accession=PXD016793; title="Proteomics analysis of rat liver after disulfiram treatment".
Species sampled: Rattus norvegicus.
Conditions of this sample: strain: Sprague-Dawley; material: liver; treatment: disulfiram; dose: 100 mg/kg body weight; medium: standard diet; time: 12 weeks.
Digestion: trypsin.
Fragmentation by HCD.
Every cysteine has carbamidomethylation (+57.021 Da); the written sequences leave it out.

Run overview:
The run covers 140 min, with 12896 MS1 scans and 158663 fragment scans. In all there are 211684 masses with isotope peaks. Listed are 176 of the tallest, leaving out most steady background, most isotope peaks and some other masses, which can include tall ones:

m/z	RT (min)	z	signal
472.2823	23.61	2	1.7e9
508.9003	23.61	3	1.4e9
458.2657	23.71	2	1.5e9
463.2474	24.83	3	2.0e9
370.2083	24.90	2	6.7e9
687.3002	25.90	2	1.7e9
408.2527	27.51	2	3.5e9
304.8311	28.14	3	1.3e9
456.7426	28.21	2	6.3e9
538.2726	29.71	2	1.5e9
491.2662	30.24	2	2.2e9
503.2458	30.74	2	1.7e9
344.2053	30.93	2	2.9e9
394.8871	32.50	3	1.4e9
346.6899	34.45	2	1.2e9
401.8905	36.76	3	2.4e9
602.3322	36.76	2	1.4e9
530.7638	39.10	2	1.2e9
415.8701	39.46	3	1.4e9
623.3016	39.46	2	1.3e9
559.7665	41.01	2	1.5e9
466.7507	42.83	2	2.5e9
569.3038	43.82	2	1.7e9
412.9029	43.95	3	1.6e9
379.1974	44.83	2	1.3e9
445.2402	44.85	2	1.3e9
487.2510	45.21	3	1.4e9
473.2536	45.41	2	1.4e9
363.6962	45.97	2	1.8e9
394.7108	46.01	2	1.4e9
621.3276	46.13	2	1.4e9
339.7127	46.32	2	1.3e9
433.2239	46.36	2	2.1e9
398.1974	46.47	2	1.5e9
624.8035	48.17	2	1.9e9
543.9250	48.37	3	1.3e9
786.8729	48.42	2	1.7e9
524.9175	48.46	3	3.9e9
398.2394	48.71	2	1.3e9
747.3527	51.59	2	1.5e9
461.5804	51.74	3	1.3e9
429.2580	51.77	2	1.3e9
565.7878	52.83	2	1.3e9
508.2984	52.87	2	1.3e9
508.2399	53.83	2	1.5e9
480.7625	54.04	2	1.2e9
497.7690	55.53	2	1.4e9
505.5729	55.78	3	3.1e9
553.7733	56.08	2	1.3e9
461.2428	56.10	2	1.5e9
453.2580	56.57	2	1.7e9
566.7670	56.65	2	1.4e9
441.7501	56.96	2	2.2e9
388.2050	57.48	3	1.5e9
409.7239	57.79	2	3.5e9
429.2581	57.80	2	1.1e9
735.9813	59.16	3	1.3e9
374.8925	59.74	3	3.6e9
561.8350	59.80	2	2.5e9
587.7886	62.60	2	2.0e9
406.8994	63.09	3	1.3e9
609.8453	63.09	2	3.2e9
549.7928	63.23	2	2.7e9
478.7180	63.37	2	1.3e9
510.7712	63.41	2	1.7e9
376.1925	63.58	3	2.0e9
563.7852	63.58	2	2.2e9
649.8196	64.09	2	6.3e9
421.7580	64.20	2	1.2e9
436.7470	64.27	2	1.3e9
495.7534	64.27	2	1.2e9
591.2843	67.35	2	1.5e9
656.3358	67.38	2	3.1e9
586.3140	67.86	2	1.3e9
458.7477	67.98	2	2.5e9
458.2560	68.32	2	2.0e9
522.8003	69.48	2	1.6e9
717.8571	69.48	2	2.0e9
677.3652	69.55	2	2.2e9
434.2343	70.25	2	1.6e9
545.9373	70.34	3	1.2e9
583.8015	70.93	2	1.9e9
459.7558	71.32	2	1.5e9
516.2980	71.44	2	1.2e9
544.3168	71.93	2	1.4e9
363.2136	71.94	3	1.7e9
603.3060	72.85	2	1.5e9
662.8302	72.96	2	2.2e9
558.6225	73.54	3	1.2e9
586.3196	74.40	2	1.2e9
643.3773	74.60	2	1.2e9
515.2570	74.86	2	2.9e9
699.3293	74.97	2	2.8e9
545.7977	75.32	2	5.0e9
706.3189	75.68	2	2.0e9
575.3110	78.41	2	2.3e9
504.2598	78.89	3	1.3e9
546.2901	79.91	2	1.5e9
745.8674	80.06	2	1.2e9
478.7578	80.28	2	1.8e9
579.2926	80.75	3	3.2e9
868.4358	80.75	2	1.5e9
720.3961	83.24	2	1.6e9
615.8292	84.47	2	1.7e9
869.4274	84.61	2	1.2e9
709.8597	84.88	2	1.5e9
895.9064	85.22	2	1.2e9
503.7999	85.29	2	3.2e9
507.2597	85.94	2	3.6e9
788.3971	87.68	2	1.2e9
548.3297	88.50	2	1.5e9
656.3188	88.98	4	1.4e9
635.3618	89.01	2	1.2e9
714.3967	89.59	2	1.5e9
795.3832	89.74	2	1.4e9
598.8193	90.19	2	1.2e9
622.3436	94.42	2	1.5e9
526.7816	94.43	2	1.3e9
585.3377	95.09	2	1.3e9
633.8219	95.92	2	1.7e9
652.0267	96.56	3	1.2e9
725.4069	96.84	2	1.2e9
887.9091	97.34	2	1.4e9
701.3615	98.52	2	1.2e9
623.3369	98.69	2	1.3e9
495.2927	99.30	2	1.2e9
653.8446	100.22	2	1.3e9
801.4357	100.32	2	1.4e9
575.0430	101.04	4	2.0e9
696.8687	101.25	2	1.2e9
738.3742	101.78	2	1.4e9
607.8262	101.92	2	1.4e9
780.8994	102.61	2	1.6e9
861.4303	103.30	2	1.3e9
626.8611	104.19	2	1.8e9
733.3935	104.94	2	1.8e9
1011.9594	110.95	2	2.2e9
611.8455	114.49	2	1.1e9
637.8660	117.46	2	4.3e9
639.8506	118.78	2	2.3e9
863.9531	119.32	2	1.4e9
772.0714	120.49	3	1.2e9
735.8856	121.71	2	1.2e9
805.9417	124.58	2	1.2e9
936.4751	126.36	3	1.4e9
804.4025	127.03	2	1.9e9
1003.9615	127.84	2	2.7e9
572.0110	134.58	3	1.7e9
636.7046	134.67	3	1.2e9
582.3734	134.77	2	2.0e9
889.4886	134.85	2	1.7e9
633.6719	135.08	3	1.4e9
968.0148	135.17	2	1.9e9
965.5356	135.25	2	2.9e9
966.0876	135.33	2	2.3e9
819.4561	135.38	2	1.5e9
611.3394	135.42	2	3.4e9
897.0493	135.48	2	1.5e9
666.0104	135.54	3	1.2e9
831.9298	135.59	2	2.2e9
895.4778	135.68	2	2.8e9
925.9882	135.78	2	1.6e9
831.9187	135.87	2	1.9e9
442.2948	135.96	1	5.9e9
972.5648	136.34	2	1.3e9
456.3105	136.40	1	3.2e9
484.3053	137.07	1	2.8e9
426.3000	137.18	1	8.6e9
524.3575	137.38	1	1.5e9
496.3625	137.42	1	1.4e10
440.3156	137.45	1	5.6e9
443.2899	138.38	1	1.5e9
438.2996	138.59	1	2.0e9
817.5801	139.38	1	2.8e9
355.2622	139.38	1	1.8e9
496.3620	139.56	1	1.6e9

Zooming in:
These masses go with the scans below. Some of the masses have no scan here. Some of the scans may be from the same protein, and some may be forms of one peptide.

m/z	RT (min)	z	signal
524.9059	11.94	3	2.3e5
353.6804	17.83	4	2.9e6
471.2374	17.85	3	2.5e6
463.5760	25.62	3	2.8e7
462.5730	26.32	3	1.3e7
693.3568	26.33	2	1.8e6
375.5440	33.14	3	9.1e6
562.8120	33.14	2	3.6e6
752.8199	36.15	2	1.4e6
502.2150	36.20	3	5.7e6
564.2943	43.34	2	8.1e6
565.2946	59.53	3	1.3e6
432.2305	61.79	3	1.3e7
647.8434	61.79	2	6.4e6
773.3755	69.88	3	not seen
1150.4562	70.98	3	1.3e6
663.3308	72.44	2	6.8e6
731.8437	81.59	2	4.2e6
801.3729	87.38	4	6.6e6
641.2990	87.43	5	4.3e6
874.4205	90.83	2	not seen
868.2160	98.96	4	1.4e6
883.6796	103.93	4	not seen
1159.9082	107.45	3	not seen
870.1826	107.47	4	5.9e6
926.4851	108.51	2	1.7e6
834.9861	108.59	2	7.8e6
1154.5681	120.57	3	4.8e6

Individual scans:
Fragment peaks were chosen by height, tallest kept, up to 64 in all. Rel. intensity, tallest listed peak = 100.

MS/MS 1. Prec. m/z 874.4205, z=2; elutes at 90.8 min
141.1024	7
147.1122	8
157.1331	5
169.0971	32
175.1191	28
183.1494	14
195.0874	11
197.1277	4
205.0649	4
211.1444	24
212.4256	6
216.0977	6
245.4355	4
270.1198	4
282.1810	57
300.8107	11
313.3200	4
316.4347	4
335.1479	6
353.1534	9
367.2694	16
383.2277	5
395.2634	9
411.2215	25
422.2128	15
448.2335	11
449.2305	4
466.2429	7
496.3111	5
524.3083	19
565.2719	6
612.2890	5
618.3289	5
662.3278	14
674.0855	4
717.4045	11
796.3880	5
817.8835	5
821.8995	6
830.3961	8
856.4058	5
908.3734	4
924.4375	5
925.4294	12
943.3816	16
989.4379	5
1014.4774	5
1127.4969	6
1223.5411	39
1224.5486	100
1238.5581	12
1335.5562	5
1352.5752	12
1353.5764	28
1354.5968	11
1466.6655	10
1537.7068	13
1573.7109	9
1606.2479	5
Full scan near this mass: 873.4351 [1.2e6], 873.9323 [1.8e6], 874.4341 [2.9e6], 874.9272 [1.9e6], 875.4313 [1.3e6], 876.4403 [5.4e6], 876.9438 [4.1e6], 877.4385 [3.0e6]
Call: LPAIEPSDQ[Deamidated]GQYLCR
Match probability: 0.80
Lower-ranked matches: LPAIEPSDQGQ[Deamidated]YLCR (confidence 0.05)
What each peak is (top candidate): 141.1024 int PA-CO, 169.0971 int PA, 175.1191 y1, 183.1494 a2, 211.1444 b2, 282.1810 b3, 335.1479 y2, 367.2694 a4, 395.2634 b4, 411.2215 int PAIE, 448.2335 y3, 496.3111 a5, 524.3083 b5, 796.3880 y6, 817.8835 y14²⁺, 925.4294 y7, 1127.4969 y9, 1224.5486 y10, 1335.5562 y11-H2O, 1353.5764 y11, 1466.6655 y12, 1537.7068 y13, 1573.7109 b14

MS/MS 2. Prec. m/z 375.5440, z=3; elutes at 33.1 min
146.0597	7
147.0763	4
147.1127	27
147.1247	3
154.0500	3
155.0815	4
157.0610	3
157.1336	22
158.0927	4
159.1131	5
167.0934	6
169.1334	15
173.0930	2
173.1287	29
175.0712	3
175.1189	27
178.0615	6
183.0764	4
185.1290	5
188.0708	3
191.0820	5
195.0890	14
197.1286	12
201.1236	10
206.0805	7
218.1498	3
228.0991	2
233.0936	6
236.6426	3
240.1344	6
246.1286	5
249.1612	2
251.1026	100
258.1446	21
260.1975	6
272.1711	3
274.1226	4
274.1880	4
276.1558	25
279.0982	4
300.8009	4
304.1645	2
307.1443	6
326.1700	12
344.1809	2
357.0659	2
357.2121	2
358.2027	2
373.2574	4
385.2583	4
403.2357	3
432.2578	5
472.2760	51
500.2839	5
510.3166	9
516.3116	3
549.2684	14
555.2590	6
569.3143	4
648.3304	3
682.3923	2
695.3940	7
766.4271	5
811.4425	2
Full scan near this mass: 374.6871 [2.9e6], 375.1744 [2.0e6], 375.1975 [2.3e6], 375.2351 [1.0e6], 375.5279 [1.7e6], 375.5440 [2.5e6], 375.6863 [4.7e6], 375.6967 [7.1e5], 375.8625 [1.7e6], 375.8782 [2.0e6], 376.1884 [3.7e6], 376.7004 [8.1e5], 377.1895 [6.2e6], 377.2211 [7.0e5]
Call: ALSSAGQHVVR
Match probability: 0.99
What each peak is: 157.1336 a2, 158.0927 y1-NH3, 175.1189 y1, 185.1290 b2, 274.1880 y2, 373.2574 y3, 510.3166 y4, 695.3940 y6, 766.4271 y7

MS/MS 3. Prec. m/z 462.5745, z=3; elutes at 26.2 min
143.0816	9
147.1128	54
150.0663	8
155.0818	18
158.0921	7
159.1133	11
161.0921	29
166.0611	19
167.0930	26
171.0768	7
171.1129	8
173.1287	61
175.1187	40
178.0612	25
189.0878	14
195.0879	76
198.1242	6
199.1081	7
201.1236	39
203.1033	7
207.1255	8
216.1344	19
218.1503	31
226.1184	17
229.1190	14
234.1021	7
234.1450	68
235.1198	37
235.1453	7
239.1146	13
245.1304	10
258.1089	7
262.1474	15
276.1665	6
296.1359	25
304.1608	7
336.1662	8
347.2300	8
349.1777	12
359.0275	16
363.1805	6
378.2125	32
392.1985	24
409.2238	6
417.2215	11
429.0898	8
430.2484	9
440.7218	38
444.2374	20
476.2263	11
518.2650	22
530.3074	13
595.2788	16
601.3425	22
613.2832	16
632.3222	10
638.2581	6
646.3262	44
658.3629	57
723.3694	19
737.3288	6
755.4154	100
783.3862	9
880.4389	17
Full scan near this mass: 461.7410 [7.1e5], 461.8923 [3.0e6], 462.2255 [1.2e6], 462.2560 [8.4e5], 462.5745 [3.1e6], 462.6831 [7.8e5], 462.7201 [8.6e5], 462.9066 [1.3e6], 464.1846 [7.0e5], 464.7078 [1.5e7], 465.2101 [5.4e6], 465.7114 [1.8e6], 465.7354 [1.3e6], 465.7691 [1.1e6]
Call: GHTPTHPGALNQR
Match probability: 0.99
What each peak is: 158.0921 y1-NH3, 167.0930 a2, 175.1187 y1, 195.0879 b2, 226.1184 int PGA, 296.1359 b3, 336.1662 int HTP, 363.1805 int HPGA, 378.2125 y7²⁺, 417.2215 y3, 476.2263 b5-H2O, 530.3074 y4, 601.3425 y5, 613.2832 b6-H2O, 658.3629 y6, 755.4154 y7
Probably mixed in: TSSLDPHQSQQR/3 at m/z 461.89, with 189.0878 b2, 518.2650 y4, 646.3262 y5, 783.3862 y6, 880.4389 y7

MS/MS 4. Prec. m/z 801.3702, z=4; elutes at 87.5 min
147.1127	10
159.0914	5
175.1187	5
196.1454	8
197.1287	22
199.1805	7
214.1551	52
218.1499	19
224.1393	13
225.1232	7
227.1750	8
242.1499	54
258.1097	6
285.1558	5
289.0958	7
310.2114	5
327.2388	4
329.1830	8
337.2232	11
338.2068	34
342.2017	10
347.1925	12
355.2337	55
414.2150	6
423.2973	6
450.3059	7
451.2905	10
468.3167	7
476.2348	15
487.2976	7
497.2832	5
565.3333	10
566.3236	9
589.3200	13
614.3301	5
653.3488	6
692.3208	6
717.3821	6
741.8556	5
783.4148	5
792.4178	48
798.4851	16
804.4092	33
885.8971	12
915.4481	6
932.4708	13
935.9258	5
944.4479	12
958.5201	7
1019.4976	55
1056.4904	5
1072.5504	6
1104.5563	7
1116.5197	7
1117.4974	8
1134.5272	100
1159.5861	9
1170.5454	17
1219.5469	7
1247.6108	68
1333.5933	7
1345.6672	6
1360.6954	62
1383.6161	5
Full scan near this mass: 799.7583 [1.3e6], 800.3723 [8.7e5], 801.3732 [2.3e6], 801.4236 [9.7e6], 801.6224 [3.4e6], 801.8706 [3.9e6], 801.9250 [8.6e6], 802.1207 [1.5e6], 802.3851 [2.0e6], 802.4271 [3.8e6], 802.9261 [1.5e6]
Call: LYHISPADSGEYVCQVAGSSHPEHEASFK
Match probability: 0.90
What each peak is: 147.1127 y1, 347.1925 b6-H2O²⁺, 414.2150 b3, 614.3301 b5, 692.3208 y13²⁺, 741.8556 y14²⁺, 885.8971 y16²⁺, 944.4479 y8, 1170.5454 b11, 1333.5933 b12, 1383.6161 y13
Probably mixed in: QLLLDSQSQLEEAK/2 at m/z 801.42, with 218.1499 y2, 242.1499 b2, 355.2337 b3, 468.3167 b4, 476.2348 y4, 589.3200 y5, 717.3821 y6, 804.4092 y7, 932.4708 y8, 1019.4976 y9, 1134.5272 y10, 1247.6108 y11, 1360.6954 y12

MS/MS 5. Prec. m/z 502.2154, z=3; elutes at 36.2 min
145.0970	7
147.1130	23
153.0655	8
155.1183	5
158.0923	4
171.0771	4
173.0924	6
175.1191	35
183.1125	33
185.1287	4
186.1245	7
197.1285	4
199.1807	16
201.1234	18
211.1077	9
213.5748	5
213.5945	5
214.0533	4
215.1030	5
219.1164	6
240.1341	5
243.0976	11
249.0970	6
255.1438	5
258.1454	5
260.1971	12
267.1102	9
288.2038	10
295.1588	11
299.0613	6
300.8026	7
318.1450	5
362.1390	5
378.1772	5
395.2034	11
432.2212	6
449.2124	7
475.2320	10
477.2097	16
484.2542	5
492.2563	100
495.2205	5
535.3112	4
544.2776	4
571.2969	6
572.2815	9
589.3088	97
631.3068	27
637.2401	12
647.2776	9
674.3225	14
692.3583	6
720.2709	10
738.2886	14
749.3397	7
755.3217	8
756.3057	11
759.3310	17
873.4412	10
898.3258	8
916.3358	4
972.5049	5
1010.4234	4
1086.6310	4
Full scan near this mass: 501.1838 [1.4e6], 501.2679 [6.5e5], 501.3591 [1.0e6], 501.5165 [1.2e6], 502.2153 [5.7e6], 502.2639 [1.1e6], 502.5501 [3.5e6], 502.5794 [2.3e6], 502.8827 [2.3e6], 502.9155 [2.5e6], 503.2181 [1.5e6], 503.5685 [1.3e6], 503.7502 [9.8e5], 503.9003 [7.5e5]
Call: EVEHCTCPPGYR
Match probability: 0.99
What each peak is: 158.0923 y1-NH3, 175.1191 y1, 201.1234 a2, 211.1077 b2-H2O, 249.0970 int EH-H2O, 267.1102 int EH, 295.1588 y5²⁺, 318.1450 int PGY, 378.1772 y3-NH3, 395.2034 y3, 475.2320 y4-NH3, 477.2097 b4-H2O, 492.2563 y4, 495.2205 b4, 572.2815 y5-NH3, 589.3088 y5, 637.2401 b5-H2O, 738.2886 b6-H2O, 749.3397 y6, 756.3057 b6, 898.3258 b7-H2O, 916.3358 b7, 1010.4234 y8

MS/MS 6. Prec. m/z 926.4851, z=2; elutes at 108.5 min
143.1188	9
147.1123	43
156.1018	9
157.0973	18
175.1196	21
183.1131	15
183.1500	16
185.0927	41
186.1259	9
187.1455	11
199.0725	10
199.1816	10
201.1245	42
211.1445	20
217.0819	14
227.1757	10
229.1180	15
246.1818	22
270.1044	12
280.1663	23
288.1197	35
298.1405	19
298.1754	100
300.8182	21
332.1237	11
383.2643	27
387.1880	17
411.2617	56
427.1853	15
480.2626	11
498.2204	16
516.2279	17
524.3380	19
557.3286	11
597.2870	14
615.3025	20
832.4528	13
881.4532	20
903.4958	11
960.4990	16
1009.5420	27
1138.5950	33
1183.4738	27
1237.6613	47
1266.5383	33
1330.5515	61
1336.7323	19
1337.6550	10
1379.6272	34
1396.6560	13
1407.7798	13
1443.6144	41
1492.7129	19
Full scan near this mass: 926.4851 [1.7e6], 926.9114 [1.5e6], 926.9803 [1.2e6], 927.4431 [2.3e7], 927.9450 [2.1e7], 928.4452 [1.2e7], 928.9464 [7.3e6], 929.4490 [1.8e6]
Call: EVSEAVVEKLETEYVK
Match probability: 0.99
What each peak is: 147.1123 y1, 201.1245 a2, 229.1180 b2, 246.1818 y2, 288.1197 int SEA, 298.1405 b3-H2O, 387.1880 int VSEA, 427.1853 b4-H2O, 498.2204 b5-H2O, 516.2279 b5, 597.2870 b6-H2O, 615.3025 b6, 881.4532 y7, 1009.5420 y8, 1138.5950 y9, 1237.6613 y10, 1336.7323 y11, 1407.7798 y12

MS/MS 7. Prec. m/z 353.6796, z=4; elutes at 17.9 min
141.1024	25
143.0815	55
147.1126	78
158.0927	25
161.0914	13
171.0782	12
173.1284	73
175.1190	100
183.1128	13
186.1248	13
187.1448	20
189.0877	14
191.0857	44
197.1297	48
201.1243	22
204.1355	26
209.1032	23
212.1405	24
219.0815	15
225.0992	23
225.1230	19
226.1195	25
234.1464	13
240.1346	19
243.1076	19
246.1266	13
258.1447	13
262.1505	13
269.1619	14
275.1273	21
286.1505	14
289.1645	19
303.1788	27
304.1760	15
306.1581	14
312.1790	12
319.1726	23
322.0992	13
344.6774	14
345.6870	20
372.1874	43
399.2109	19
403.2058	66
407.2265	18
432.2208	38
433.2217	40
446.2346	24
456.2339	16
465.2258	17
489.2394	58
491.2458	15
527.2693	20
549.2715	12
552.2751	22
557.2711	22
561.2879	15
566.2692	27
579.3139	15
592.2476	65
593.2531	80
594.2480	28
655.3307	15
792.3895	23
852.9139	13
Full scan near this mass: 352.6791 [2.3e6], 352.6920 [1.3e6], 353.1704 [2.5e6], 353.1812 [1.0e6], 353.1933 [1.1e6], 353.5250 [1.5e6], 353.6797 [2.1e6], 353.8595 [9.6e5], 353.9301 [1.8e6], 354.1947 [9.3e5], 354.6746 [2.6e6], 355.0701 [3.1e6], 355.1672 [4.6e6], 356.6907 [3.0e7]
Call: GGSLPAHHQAHGSR
Match probability: 0.99
What each peak is: 158.0927 y1-NH3, 175.1190 y1, 262.1505 y2, 319.1726 y3, 433.2217 y12³⁺, 456.2339 y4, 465.2258 y8²⁺, 527.2693 y5, 549.2715 y10²⁺, 655.3307 y6, 792.3895 y7

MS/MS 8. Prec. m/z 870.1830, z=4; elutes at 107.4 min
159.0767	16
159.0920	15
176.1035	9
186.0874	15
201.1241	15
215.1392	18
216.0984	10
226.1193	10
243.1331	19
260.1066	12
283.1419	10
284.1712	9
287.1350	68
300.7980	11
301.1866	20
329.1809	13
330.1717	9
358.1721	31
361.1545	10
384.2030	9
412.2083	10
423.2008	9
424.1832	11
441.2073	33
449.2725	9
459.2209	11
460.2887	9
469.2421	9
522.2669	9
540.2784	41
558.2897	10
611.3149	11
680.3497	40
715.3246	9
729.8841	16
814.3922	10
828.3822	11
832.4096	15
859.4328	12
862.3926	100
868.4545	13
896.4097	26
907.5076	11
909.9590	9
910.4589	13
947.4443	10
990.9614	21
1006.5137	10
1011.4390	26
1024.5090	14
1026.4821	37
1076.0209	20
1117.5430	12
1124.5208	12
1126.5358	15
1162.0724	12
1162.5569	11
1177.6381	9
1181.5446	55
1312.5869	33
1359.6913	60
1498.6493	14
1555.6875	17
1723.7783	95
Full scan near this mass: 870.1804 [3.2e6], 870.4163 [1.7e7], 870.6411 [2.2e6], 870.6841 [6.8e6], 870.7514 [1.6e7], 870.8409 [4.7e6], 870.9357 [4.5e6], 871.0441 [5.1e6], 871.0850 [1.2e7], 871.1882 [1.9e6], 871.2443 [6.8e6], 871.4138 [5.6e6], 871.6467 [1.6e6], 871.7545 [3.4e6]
Call: IETSSSQVAEGQTLDLTCVVPGQAHAQVTWHK
Match probability: 0.90
What each peak is: 159.0920 W immonium, 215.1392 a2, 243.1331 b2, 284.1712 y2, 680.3497 y12²⁺, 715.3246 b7-H2O, 729.8841 y13²⁺, 814.3922 b8-H2O, 832.4096 b8, 859.4328 y15²⁺, 909.9590 y16²⁺, 910.4589 y16²⁺ iso1, 1006.5137 y8, 1359.6913 y12

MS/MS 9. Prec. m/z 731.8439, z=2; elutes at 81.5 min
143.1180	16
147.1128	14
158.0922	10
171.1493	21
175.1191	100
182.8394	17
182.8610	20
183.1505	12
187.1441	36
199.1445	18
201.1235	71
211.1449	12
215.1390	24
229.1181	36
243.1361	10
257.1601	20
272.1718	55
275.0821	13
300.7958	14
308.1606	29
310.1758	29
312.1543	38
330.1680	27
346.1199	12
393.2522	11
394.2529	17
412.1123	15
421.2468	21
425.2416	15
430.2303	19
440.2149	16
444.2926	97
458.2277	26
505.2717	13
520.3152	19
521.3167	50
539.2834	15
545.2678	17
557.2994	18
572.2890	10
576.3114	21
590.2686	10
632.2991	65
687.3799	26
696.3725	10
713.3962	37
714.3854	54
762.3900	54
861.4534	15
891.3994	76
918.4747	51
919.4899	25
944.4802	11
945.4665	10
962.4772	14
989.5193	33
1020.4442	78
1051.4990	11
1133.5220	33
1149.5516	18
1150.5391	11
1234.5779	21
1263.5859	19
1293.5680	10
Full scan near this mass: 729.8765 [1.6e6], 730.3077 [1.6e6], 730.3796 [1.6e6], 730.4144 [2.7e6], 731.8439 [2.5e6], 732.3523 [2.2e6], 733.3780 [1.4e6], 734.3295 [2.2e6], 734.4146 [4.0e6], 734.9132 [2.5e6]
Call: DITLECVSSGEPR
Match probability: 0.99
What each peak is: 158.0922 y1-NH3, 175.1191 y1, 201.1235 a2, 229.1181 b2, 272.1718 y2, 312.1543 b3-H2O, 330.1680 b3, 425.2416 b4-H2O, 545.2678 y5, 572.2890 b5, 632.2991 y6, 891.3994 y8, 1020.4442 y9, 1133.5220 y10, 1234.5779 y11

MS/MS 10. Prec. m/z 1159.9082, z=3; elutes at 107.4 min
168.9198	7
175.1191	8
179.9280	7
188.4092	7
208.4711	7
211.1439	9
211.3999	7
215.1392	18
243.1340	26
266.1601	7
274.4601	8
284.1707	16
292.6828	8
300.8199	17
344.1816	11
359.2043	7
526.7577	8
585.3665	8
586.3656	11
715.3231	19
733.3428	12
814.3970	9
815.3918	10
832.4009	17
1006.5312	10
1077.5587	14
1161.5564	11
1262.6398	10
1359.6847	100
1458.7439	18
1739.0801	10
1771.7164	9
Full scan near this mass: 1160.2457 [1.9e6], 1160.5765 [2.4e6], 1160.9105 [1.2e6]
The same neutral mass as scan 8, in a different charge state and at about the same time. Recurring here: scan 8's b2, b8, y2, y8 and y12.
Call: IETSSSQVAEGQTLDLTCVVPGQAHAQVTWHK
Match probability: 0.90
What each peak is: 215.1392 a2, 243.1340 b2, 266.1601 y2-H2O, 284.1707 y2, 344.1816 b3, 715.3231 b7-H2O, 733.3428 b7, 814.3970 b8-H2O, 815.3918 b8-NH3, 832.4009 b8, 1006.5312 y8, 1077.5587 y9, 1262.6398 y11, 1359.6847 y12, 1458.7439 y13

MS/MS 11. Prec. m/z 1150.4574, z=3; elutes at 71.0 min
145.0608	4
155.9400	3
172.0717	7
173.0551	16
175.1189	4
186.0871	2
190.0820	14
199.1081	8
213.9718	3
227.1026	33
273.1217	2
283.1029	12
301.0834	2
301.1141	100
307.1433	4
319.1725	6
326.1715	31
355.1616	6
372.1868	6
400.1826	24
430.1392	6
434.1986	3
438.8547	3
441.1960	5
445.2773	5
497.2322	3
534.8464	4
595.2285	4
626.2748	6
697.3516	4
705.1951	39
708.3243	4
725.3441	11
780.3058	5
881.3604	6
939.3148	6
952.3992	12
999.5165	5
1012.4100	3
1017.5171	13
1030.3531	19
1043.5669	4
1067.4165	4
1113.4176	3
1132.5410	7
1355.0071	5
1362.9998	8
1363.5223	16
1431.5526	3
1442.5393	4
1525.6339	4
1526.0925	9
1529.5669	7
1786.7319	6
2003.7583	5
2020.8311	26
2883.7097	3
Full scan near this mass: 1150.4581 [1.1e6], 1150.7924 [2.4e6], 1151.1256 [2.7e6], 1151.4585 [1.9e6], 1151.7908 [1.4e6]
Call: DGQVPEVPGCDCDPHGSISSQCDATGQCQCK
Match probability: 0.99
What each peak is: 145.0608 a2, 173.0551 b2, 186.0871 int GQ, 199.1081 int PE-CO, 227.1026 int PE, 273.1217 a3, 283.1029 b3-H2O, 301.1141 b3, 307.1433 y2, 326.1715 int VPE, 372.1868 a4, 400.1826 b4, 430.1392 int PGCD, 497.2322 b5, 595.2285 y4, 626.2748 b6, 697.3516 a7, 705.1951 int PGCDCD, 708.3243 b7-NH3, 725.3441 b7, 780.3058 y6, 881.3604 y7, 952.3992 y8, 1067.4165 y9, 1355.0071 b26-H2O²⁺, 1362.9998 y24²⁺, 1442.5393 y12, 1529.5669 y13, 1786.7319 y16, 2020.8311 y18

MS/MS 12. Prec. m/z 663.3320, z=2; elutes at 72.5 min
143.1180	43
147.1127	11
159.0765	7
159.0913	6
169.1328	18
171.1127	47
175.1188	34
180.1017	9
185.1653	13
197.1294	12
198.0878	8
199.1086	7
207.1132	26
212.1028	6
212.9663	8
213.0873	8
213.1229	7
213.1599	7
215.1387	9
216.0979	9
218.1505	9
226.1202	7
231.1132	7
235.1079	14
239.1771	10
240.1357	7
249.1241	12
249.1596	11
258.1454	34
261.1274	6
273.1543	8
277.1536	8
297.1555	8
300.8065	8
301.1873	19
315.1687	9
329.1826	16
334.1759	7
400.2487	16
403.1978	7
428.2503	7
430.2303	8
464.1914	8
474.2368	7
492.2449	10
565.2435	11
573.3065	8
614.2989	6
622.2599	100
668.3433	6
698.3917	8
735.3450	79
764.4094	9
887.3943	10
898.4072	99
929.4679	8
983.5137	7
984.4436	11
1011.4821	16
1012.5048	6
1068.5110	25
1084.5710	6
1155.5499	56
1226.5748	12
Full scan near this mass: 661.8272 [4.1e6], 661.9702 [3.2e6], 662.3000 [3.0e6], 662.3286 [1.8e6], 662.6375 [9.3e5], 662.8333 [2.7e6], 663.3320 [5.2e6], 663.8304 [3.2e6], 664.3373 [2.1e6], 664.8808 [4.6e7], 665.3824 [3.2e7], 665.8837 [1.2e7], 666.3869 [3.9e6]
Call: VASGLYLGTCER
Match probability: 0.99
What each peak is: 143.1180 a2, 159.0765 int AS, 171.1127 b2, 175.1188 y1, 198.0878 int ASG-H2O, 216.0979 int ASG, 240.1357 b3-H2O, 249.1596 int LY-CO, 258.1454 b3, 277.1536 int LY, 297.1555 b4-H2O, 315.1687 b4, 329.1826 int ASGL, 334.1759 int GLY, 428.2503 b5, 464.1914 y3, 565.2435 y4, 573.3065 b6-H2O, 622.2599 y5, 735.3450 y6, 898.4072 y7, 1011.4821 y8, 1068.5110 y9, 1155.5499 y10, 1226.5748 y11

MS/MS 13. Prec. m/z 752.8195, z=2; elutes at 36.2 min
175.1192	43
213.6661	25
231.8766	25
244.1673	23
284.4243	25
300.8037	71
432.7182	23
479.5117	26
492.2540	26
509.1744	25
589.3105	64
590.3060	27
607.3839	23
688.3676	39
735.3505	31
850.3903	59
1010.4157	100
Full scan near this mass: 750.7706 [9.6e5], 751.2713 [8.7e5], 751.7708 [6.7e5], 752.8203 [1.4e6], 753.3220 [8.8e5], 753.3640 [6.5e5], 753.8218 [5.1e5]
Same neutral mass as scan 5, at another charge and at about the same time. Recurring here: scan 5's y1, y4, y5 and y8.
Call: EVEHCTCPPGYR
Match probability: 0.90
What each peak is: 175.1192 y1, 492.2540 y4, 589.3105 y5, 850.3903 y7, 1010.4157 y8

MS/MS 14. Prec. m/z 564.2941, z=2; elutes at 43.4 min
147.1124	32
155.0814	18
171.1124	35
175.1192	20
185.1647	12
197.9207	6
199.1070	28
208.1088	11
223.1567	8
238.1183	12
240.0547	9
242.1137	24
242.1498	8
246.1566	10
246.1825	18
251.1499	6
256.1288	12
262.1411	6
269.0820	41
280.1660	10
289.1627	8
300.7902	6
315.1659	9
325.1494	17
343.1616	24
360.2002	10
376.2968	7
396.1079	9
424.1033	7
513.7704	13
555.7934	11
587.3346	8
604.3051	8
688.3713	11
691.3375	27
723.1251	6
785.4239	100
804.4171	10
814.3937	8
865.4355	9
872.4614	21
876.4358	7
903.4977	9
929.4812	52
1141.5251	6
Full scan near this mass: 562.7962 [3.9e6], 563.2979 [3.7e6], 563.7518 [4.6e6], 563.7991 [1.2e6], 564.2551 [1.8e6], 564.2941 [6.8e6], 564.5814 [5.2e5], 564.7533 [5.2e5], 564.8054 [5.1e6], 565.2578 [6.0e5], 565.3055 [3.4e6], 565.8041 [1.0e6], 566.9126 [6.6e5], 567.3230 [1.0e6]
Call: TPGSPTNLANR
Match probability: 0.99
What each peak is: 155.0814 int PG, 171.1124 a2, 175.1192 y1, 199.1070 b2, 238.1183 b3-H2O, 242.1137 int PGS, 256.1288 b3, 289.1627 y2, 315.1659 a4, 325.1494 b4-H2O, 343.1616 b4, 360.2002 y3, 513.7704 y10²⁺, 587.3346 y5, 688.3713 y6, 785.4239 y7, 872.4614 y8, 929.4812 y9

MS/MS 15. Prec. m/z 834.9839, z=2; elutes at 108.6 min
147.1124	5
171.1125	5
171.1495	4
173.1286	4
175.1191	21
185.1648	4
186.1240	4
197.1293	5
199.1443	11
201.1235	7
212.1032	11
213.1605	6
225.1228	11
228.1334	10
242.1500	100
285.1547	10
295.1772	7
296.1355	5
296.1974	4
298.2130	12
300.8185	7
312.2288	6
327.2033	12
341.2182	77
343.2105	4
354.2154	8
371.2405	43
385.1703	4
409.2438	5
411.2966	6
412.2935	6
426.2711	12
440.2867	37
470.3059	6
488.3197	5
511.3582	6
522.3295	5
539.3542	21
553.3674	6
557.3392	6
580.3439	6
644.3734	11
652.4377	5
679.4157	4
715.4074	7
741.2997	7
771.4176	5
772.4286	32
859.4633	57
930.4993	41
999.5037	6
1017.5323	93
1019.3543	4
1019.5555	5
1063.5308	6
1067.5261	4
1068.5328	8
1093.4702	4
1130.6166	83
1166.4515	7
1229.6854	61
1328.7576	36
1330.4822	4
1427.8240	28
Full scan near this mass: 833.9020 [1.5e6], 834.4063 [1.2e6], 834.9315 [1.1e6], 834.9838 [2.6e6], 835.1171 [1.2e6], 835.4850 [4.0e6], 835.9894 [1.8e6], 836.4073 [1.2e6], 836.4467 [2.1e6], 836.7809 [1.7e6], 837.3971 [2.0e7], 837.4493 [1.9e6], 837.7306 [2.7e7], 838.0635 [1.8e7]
Call: IQVVVLSASGASSVPVR
Match probability: 0.99
What each peak is: 171.1495 int VV-CO, 173.1286 int LS-CO, 175.1191 y1, 185.1648 int VL-CO, 197.1293 int VP, 199.1443 int VV, 201.1235 int LS, 213.1605 int VL, 225.1228 b2-NH3, 228.1334 int QV, 242.1500 b2, 296.1974 int VPV, 298.2130 int VVV, 312.2288 int VVL, 327.2033 int QVV, 341.2182 b3, 354.2154 y3-NH3, 371.2405 y3, 411.2966 int VVVL, 412.2935 a4, 426.2711 int QVVV, 440.2867 b4, 470.3059 y4, 511.3582 a5, 522.3295 b5-NH3, 539.3542 b5, 557.3392 y5, 644.3734 y6, 652.4377 b6, 715.4074 y7, 772.4286 y8, 859.4633 y9, 930.4993 y10, 1017.5323 y11, 1130.6166 y12, 1229.6854 y13, 1328.7576 y14, 1427.8240 y15

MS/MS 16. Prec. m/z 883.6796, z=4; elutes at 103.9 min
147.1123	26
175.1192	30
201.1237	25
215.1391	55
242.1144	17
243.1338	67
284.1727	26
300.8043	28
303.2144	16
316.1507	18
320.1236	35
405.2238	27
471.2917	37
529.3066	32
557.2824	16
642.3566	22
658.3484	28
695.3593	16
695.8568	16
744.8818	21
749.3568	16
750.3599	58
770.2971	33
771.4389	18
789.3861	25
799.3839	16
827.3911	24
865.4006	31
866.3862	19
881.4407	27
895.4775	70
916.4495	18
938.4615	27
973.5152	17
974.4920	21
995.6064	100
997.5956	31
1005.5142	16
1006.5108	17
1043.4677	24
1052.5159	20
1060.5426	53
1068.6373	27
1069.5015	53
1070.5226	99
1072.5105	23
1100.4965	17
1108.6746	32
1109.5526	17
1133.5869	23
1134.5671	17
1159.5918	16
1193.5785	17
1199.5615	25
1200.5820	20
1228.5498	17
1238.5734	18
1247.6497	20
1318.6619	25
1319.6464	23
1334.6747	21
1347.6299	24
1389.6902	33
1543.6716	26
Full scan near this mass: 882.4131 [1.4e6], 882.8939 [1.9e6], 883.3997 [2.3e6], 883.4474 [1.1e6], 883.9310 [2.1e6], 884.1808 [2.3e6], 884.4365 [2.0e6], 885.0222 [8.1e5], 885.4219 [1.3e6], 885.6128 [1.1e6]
Call: IESSSSHVSEGQSLDLNCLVAGQTHPQISWHK
Match probability: 0.99
What each peak is: 147.1123 y1, 215.1391 a2, 243.1338 b2, 284.1727 y2, 316.1507 int VSE, 557.2824 y4, 695.3593 y12²⁺, 695.8568 y12²⁺ iso1, 744.8818 y13²⁺, 827.3911 b8, 881.4407 y15²⁺, 895.4775 y7, 938.4615 y16²⁺, 1043.4677 b10, 1052.5159 y18²⁺, 1100.4965 b11, 1133.5869 y9, 1228.5498 b12, 1318.6619 y11, 1389.6902 y12, 1543.6716 b15
Probably mixed in: FGDLSSVSAIM[Oxidation]GNPQVK/2 at m/z 883.44, with 320.1236 b3, 471.2917 y4, 642.3566 y6, 789.3861 y7, 973.5152 y9, 1060.5426 y10

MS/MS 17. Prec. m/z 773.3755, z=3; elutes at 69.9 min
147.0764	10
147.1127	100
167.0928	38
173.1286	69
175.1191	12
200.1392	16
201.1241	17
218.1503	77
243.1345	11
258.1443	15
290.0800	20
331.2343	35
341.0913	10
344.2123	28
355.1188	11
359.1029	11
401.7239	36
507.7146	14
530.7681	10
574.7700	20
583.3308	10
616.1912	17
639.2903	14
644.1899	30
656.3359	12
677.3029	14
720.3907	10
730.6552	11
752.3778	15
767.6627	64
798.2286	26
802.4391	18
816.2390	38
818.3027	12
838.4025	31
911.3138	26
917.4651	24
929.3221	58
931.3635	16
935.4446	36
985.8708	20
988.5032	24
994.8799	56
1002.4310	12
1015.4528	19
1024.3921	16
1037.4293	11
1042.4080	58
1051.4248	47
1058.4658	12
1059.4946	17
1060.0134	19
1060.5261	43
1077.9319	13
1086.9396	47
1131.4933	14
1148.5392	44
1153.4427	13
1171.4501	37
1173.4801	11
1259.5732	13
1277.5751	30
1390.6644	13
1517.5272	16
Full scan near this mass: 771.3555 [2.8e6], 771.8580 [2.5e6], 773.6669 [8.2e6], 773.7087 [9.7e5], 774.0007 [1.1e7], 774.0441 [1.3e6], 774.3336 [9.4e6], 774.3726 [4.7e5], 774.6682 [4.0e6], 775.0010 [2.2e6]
Call: SIGASVEFHCAVPNEHGTHLR
Match probability: 0.90
What each peak is: 173.1286 a2, 175.1191 y1, 201.1241 b2, 258.1443 b3, 530.7681 y9²⁺, 583.3308 y5, 720.3907 y6, 1059.4946 y19²⁺, 1060.5261 y9, 1390.6644 y12

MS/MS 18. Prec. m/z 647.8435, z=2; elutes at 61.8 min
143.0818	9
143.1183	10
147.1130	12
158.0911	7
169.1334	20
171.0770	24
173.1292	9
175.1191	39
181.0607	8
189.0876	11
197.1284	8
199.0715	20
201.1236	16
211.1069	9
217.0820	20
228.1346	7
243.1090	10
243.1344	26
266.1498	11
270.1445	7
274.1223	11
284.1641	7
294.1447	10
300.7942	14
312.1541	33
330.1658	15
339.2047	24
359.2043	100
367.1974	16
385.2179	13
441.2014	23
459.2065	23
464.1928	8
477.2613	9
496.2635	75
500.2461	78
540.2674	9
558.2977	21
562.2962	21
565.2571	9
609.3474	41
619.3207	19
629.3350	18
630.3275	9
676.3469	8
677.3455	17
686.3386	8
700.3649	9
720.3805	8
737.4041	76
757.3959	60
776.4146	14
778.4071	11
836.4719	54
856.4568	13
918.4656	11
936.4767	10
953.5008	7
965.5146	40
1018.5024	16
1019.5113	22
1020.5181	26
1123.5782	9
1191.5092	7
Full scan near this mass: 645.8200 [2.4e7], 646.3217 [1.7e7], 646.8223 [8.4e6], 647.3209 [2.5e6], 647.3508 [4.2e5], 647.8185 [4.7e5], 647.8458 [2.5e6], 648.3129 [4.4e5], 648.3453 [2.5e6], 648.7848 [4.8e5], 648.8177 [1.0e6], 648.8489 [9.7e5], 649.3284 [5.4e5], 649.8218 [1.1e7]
Call: ESLEVQIHPSR
Match probability: 0.99
What each peak is: 158.0911 y1-NH3, 173.1292 int SL-CO, 175.1191 y1, 189.0876 a2, 199.0715 b2-H2O, 201.1236 int SL, 217.0820 b2, 228.1346 int VQ, 243.1344 int LE, 312.1541 b3-H2O, 330.1658 b3, 359.2043 y3, 441.2014 b4-H2O, 459.2065 b4, 496.2635 y4, 540.2674 b5-H2O, 609.3474 y5, 686.3386 b6, 720.3805 y6-NH3, 737.4041 y6, 836.4719 y7, 918.4656 b8-H2O, 936.4767 b8, 965.5146 y8

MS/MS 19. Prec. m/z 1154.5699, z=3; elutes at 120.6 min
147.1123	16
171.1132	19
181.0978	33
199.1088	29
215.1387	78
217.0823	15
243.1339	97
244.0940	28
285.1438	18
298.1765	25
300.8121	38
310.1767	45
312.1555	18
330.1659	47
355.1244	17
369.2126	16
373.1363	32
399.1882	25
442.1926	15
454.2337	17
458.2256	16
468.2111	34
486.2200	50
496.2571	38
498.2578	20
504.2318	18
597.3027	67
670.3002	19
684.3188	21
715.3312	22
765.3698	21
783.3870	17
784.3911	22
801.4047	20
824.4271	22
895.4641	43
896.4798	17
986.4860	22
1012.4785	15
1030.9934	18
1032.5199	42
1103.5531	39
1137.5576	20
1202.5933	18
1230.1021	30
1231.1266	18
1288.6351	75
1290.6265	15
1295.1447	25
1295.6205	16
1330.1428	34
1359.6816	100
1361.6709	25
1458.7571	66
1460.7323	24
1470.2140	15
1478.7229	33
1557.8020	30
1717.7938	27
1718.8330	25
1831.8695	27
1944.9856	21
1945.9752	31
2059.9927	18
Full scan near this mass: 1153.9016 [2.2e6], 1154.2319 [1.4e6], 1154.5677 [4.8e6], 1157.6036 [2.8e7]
Call: IESSSPTVAEGQTLDLNCVVAGQAHAQVTWYK as its M+2 isotope
Match probability: 0.99
What each peak is: 147.1123 y1, 171.1132 int VA, 181.0978 int PT-H2O, 199.1088 int PT, 215.1387 a2, 217.0823 int ES, 243.1339 b2, 298.1765 int PTV, 310.1767 y2, 312.1555 b3-H2O, 330.1659 b3, 369.2126 int PTVA, 399.1882 b4-H2O, 458.2256 int QTLD, 486.2200 b5-H2O, 496.2571 y3, 498.2578 int PTVAE, 504.2318 b5, 597.3027 y4, 684.3188 b7-H2O, 783.3870 b8-H2O, 784.3911 b8-H2O iso1, 801.4047 b8, 824.4271 y6, 895.4641 y7, 1032.5199 y8, 1103.5531 y9, 1137.5576 y20²⁺, 1230.1021 y22²⁺, 1288.6351 y11, 1330.1428 y24²⁺, 1359.6816 y12, 1458.7571 y13, 1470.2140 y27-NH3²⁺, 1478.7229 y27²⁺, 1557.8020 y14, 1831.8695 y16, 1944.9856 y17, 1945.9752 y17 iso1, 2059.9927 y18

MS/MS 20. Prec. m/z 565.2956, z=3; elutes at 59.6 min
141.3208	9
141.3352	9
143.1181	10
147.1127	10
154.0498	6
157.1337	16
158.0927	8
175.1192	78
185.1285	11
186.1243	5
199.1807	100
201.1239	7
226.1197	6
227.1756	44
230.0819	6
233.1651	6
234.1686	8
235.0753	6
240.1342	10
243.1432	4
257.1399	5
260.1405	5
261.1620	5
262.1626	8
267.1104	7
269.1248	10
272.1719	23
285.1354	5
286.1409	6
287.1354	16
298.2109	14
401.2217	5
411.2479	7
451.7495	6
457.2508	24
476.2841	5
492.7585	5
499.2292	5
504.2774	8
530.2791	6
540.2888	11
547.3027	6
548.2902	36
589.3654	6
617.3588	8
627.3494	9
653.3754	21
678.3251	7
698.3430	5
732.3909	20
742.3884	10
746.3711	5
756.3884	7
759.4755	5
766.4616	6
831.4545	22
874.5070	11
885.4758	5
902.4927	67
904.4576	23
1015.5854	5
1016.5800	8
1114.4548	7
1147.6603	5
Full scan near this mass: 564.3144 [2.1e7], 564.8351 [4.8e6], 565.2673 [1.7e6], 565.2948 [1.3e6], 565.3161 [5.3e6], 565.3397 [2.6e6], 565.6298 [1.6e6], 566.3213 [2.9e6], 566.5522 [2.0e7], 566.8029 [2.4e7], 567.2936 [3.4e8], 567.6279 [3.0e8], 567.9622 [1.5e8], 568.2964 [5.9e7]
Call: ALIEHEMKN[Deamidated]GIPANR
Match probability: 0.60
What each peak is: 157.1337 a2, 158.0927 y1-NH3, 175.1192 y1, 185.1285 b2, 286.1409 int N[Deamidated]GI, 298.2109 b3, 457.2508 y4, 492.7585 y9-NH3²⁺, 627.3494 y6, 742.3884 y7, 746.3711 y13-H2O²⁺

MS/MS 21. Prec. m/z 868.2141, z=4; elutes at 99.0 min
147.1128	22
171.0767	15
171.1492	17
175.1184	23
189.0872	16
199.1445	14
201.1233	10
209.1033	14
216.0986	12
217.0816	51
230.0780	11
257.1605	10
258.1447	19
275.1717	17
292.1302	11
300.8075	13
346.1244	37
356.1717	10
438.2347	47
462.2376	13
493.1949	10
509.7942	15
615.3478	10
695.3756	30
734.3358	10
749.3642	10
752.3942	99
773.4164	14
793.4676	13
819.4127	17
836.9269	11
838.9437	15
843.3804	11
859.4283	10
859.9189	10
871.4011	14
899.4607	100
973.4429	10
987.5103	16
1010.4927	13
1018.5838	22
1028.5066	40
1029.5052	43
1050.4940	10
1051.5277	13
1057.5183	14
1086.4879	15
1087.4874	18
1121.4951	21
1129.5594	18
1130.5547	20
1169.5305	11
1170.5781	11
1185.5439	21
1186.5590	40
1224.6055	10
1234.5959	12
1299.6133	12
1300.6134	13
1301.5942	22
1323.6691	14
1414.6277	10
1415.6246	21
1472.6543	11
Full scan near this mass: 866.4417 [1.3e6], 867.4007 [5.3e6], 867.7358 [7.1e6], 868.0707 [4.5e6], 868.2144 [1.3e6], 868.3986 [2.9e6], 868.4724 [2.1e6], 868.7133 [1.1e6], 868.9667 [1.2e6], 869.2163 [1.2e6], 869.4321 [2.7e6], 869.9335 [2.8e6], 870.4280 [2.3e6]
Call: VVSGSGTHEASVLVTIQQHLSPSHPQSVVHPVR
Match probability: 0.60
What each peak is: 171.1492 a2, 175.1184 y1, 199.1445 b2, 257.1605 y2-NH3, 509.7942 y9²⁺, 793.4676 y7, 838.9437 y15²⁺, 1018.5838 y9, 1224.6055 b13, 1323.6691 b14

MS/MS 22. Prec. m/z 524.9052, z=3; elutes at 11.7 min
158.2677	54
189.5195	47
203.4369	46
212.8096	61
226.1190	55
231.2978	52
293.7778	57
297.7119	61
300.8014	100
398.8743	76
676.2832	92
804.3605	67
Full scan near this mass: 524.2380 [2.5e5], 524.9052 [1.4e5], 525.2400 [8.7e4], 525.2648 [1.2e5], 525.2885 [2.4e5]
Call: no reliable match

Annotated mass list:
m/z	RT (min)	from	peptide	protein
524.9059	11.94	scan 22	unknown	-
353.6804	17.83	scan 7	GGSLPAHHQAHGSR	Hspg2
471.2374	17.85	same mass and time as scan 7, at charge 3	GGSLPAHHQAHGSR	Hspg2
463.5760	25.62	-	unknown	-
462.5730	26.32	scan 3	GHTPTHPGALNQR	Hspg2
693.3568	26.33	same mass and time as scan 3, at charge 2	GHTPTHPGALNQR	Hspg2
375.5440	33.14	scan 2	ALSSAGQHVVR	Hspg2
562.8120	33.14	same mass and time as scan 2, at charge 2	ALSSAGQHVVR	Hspg2
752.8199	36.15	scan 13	EVEHCTCPPGYR	Hspg2
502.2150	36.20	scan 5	EVEHCTCPPGYR	Hspg2
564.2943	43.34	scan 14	TPGSPTNLANR	Hspg2
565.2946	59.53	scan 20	ALIEHEMKN[Deamidated]GIPANR (uncertain)	Lypla2, if the peptide is right
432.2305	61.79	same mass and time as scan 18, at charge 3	ESLEVQIHPSR	Hspg2
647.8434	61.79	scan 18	ESLEVQIHPSR	Hspg2
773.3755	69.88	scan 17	SIGASVEFHCAVPNEHGTHLR	Hspg2
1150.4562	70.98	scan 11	DGQVPEVPGCDCDPHGSISSQCDATGQCQCK	Hspg2
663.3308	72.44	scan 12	VASGLYLGTCER	Hspg2
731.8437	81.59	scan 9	DITLECVSSGEPR	Hspg2
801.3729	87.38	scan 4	LYHISPADSGEYVCQVAGSSHPEHEASFK	Hspg2
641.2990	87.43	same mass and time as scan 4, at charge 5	LYHISPADSGEYVCQVAGSSHPEHEASFK	Hspg2
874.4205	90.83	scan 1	LPAIEPSDQ[Deamidated]GQYLCR (site uncertain)	Hspg2
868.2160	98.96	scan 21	VVSGSGTHEASVLVTIQQHLSPSHPQSVVHPVR (uncertain)	Hspg2, if the peptide is right
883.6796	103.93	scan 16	IESSSSHVSEGQSLDLNCLVAGQTHPQISWHK	Hspg2
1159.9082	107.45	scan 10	IETSSSQVAEGQTLDLTCVVPGQAHAQVTWHK	Hspg2
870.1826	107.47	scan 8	IETSSSQVAEGQTLDLTCVVPGQAHAQVTWHK	Hspg2
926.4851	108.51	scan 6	EVSEAVVEKLETEYVK	Hspg2
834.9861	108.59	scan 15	IQVVVLSASGASSVPVR	Hspg2
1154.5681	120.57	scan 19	IESSSPTVAEGQTLDLNCVVAGQAHAQVTWYK as its M+2 isotope	Hspg2

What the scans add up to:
- Scans 1, 2, 3, 4, 5, 6, 7, 8, 9, 10, 11, 12, 13, 14, 15, 16, 17, 18 and 19: 17 peptides of Basement membrane-specific heparan sulfate proteoglycan core protein (Hspg2, A0A8I6ASH2). These scans cover residues 110-125, 647-659, 1121-1132, 1146-1157, 1265-1295, 1673-1683, 1918-1943, 2036-2052, 2248-2279, 2440-2471, 2763-2776, 2829-2860, 2976-3004, 3127-3139, 3409-3429 and 3706-3716 of its 4387 residues. Scan 21 may belong here too.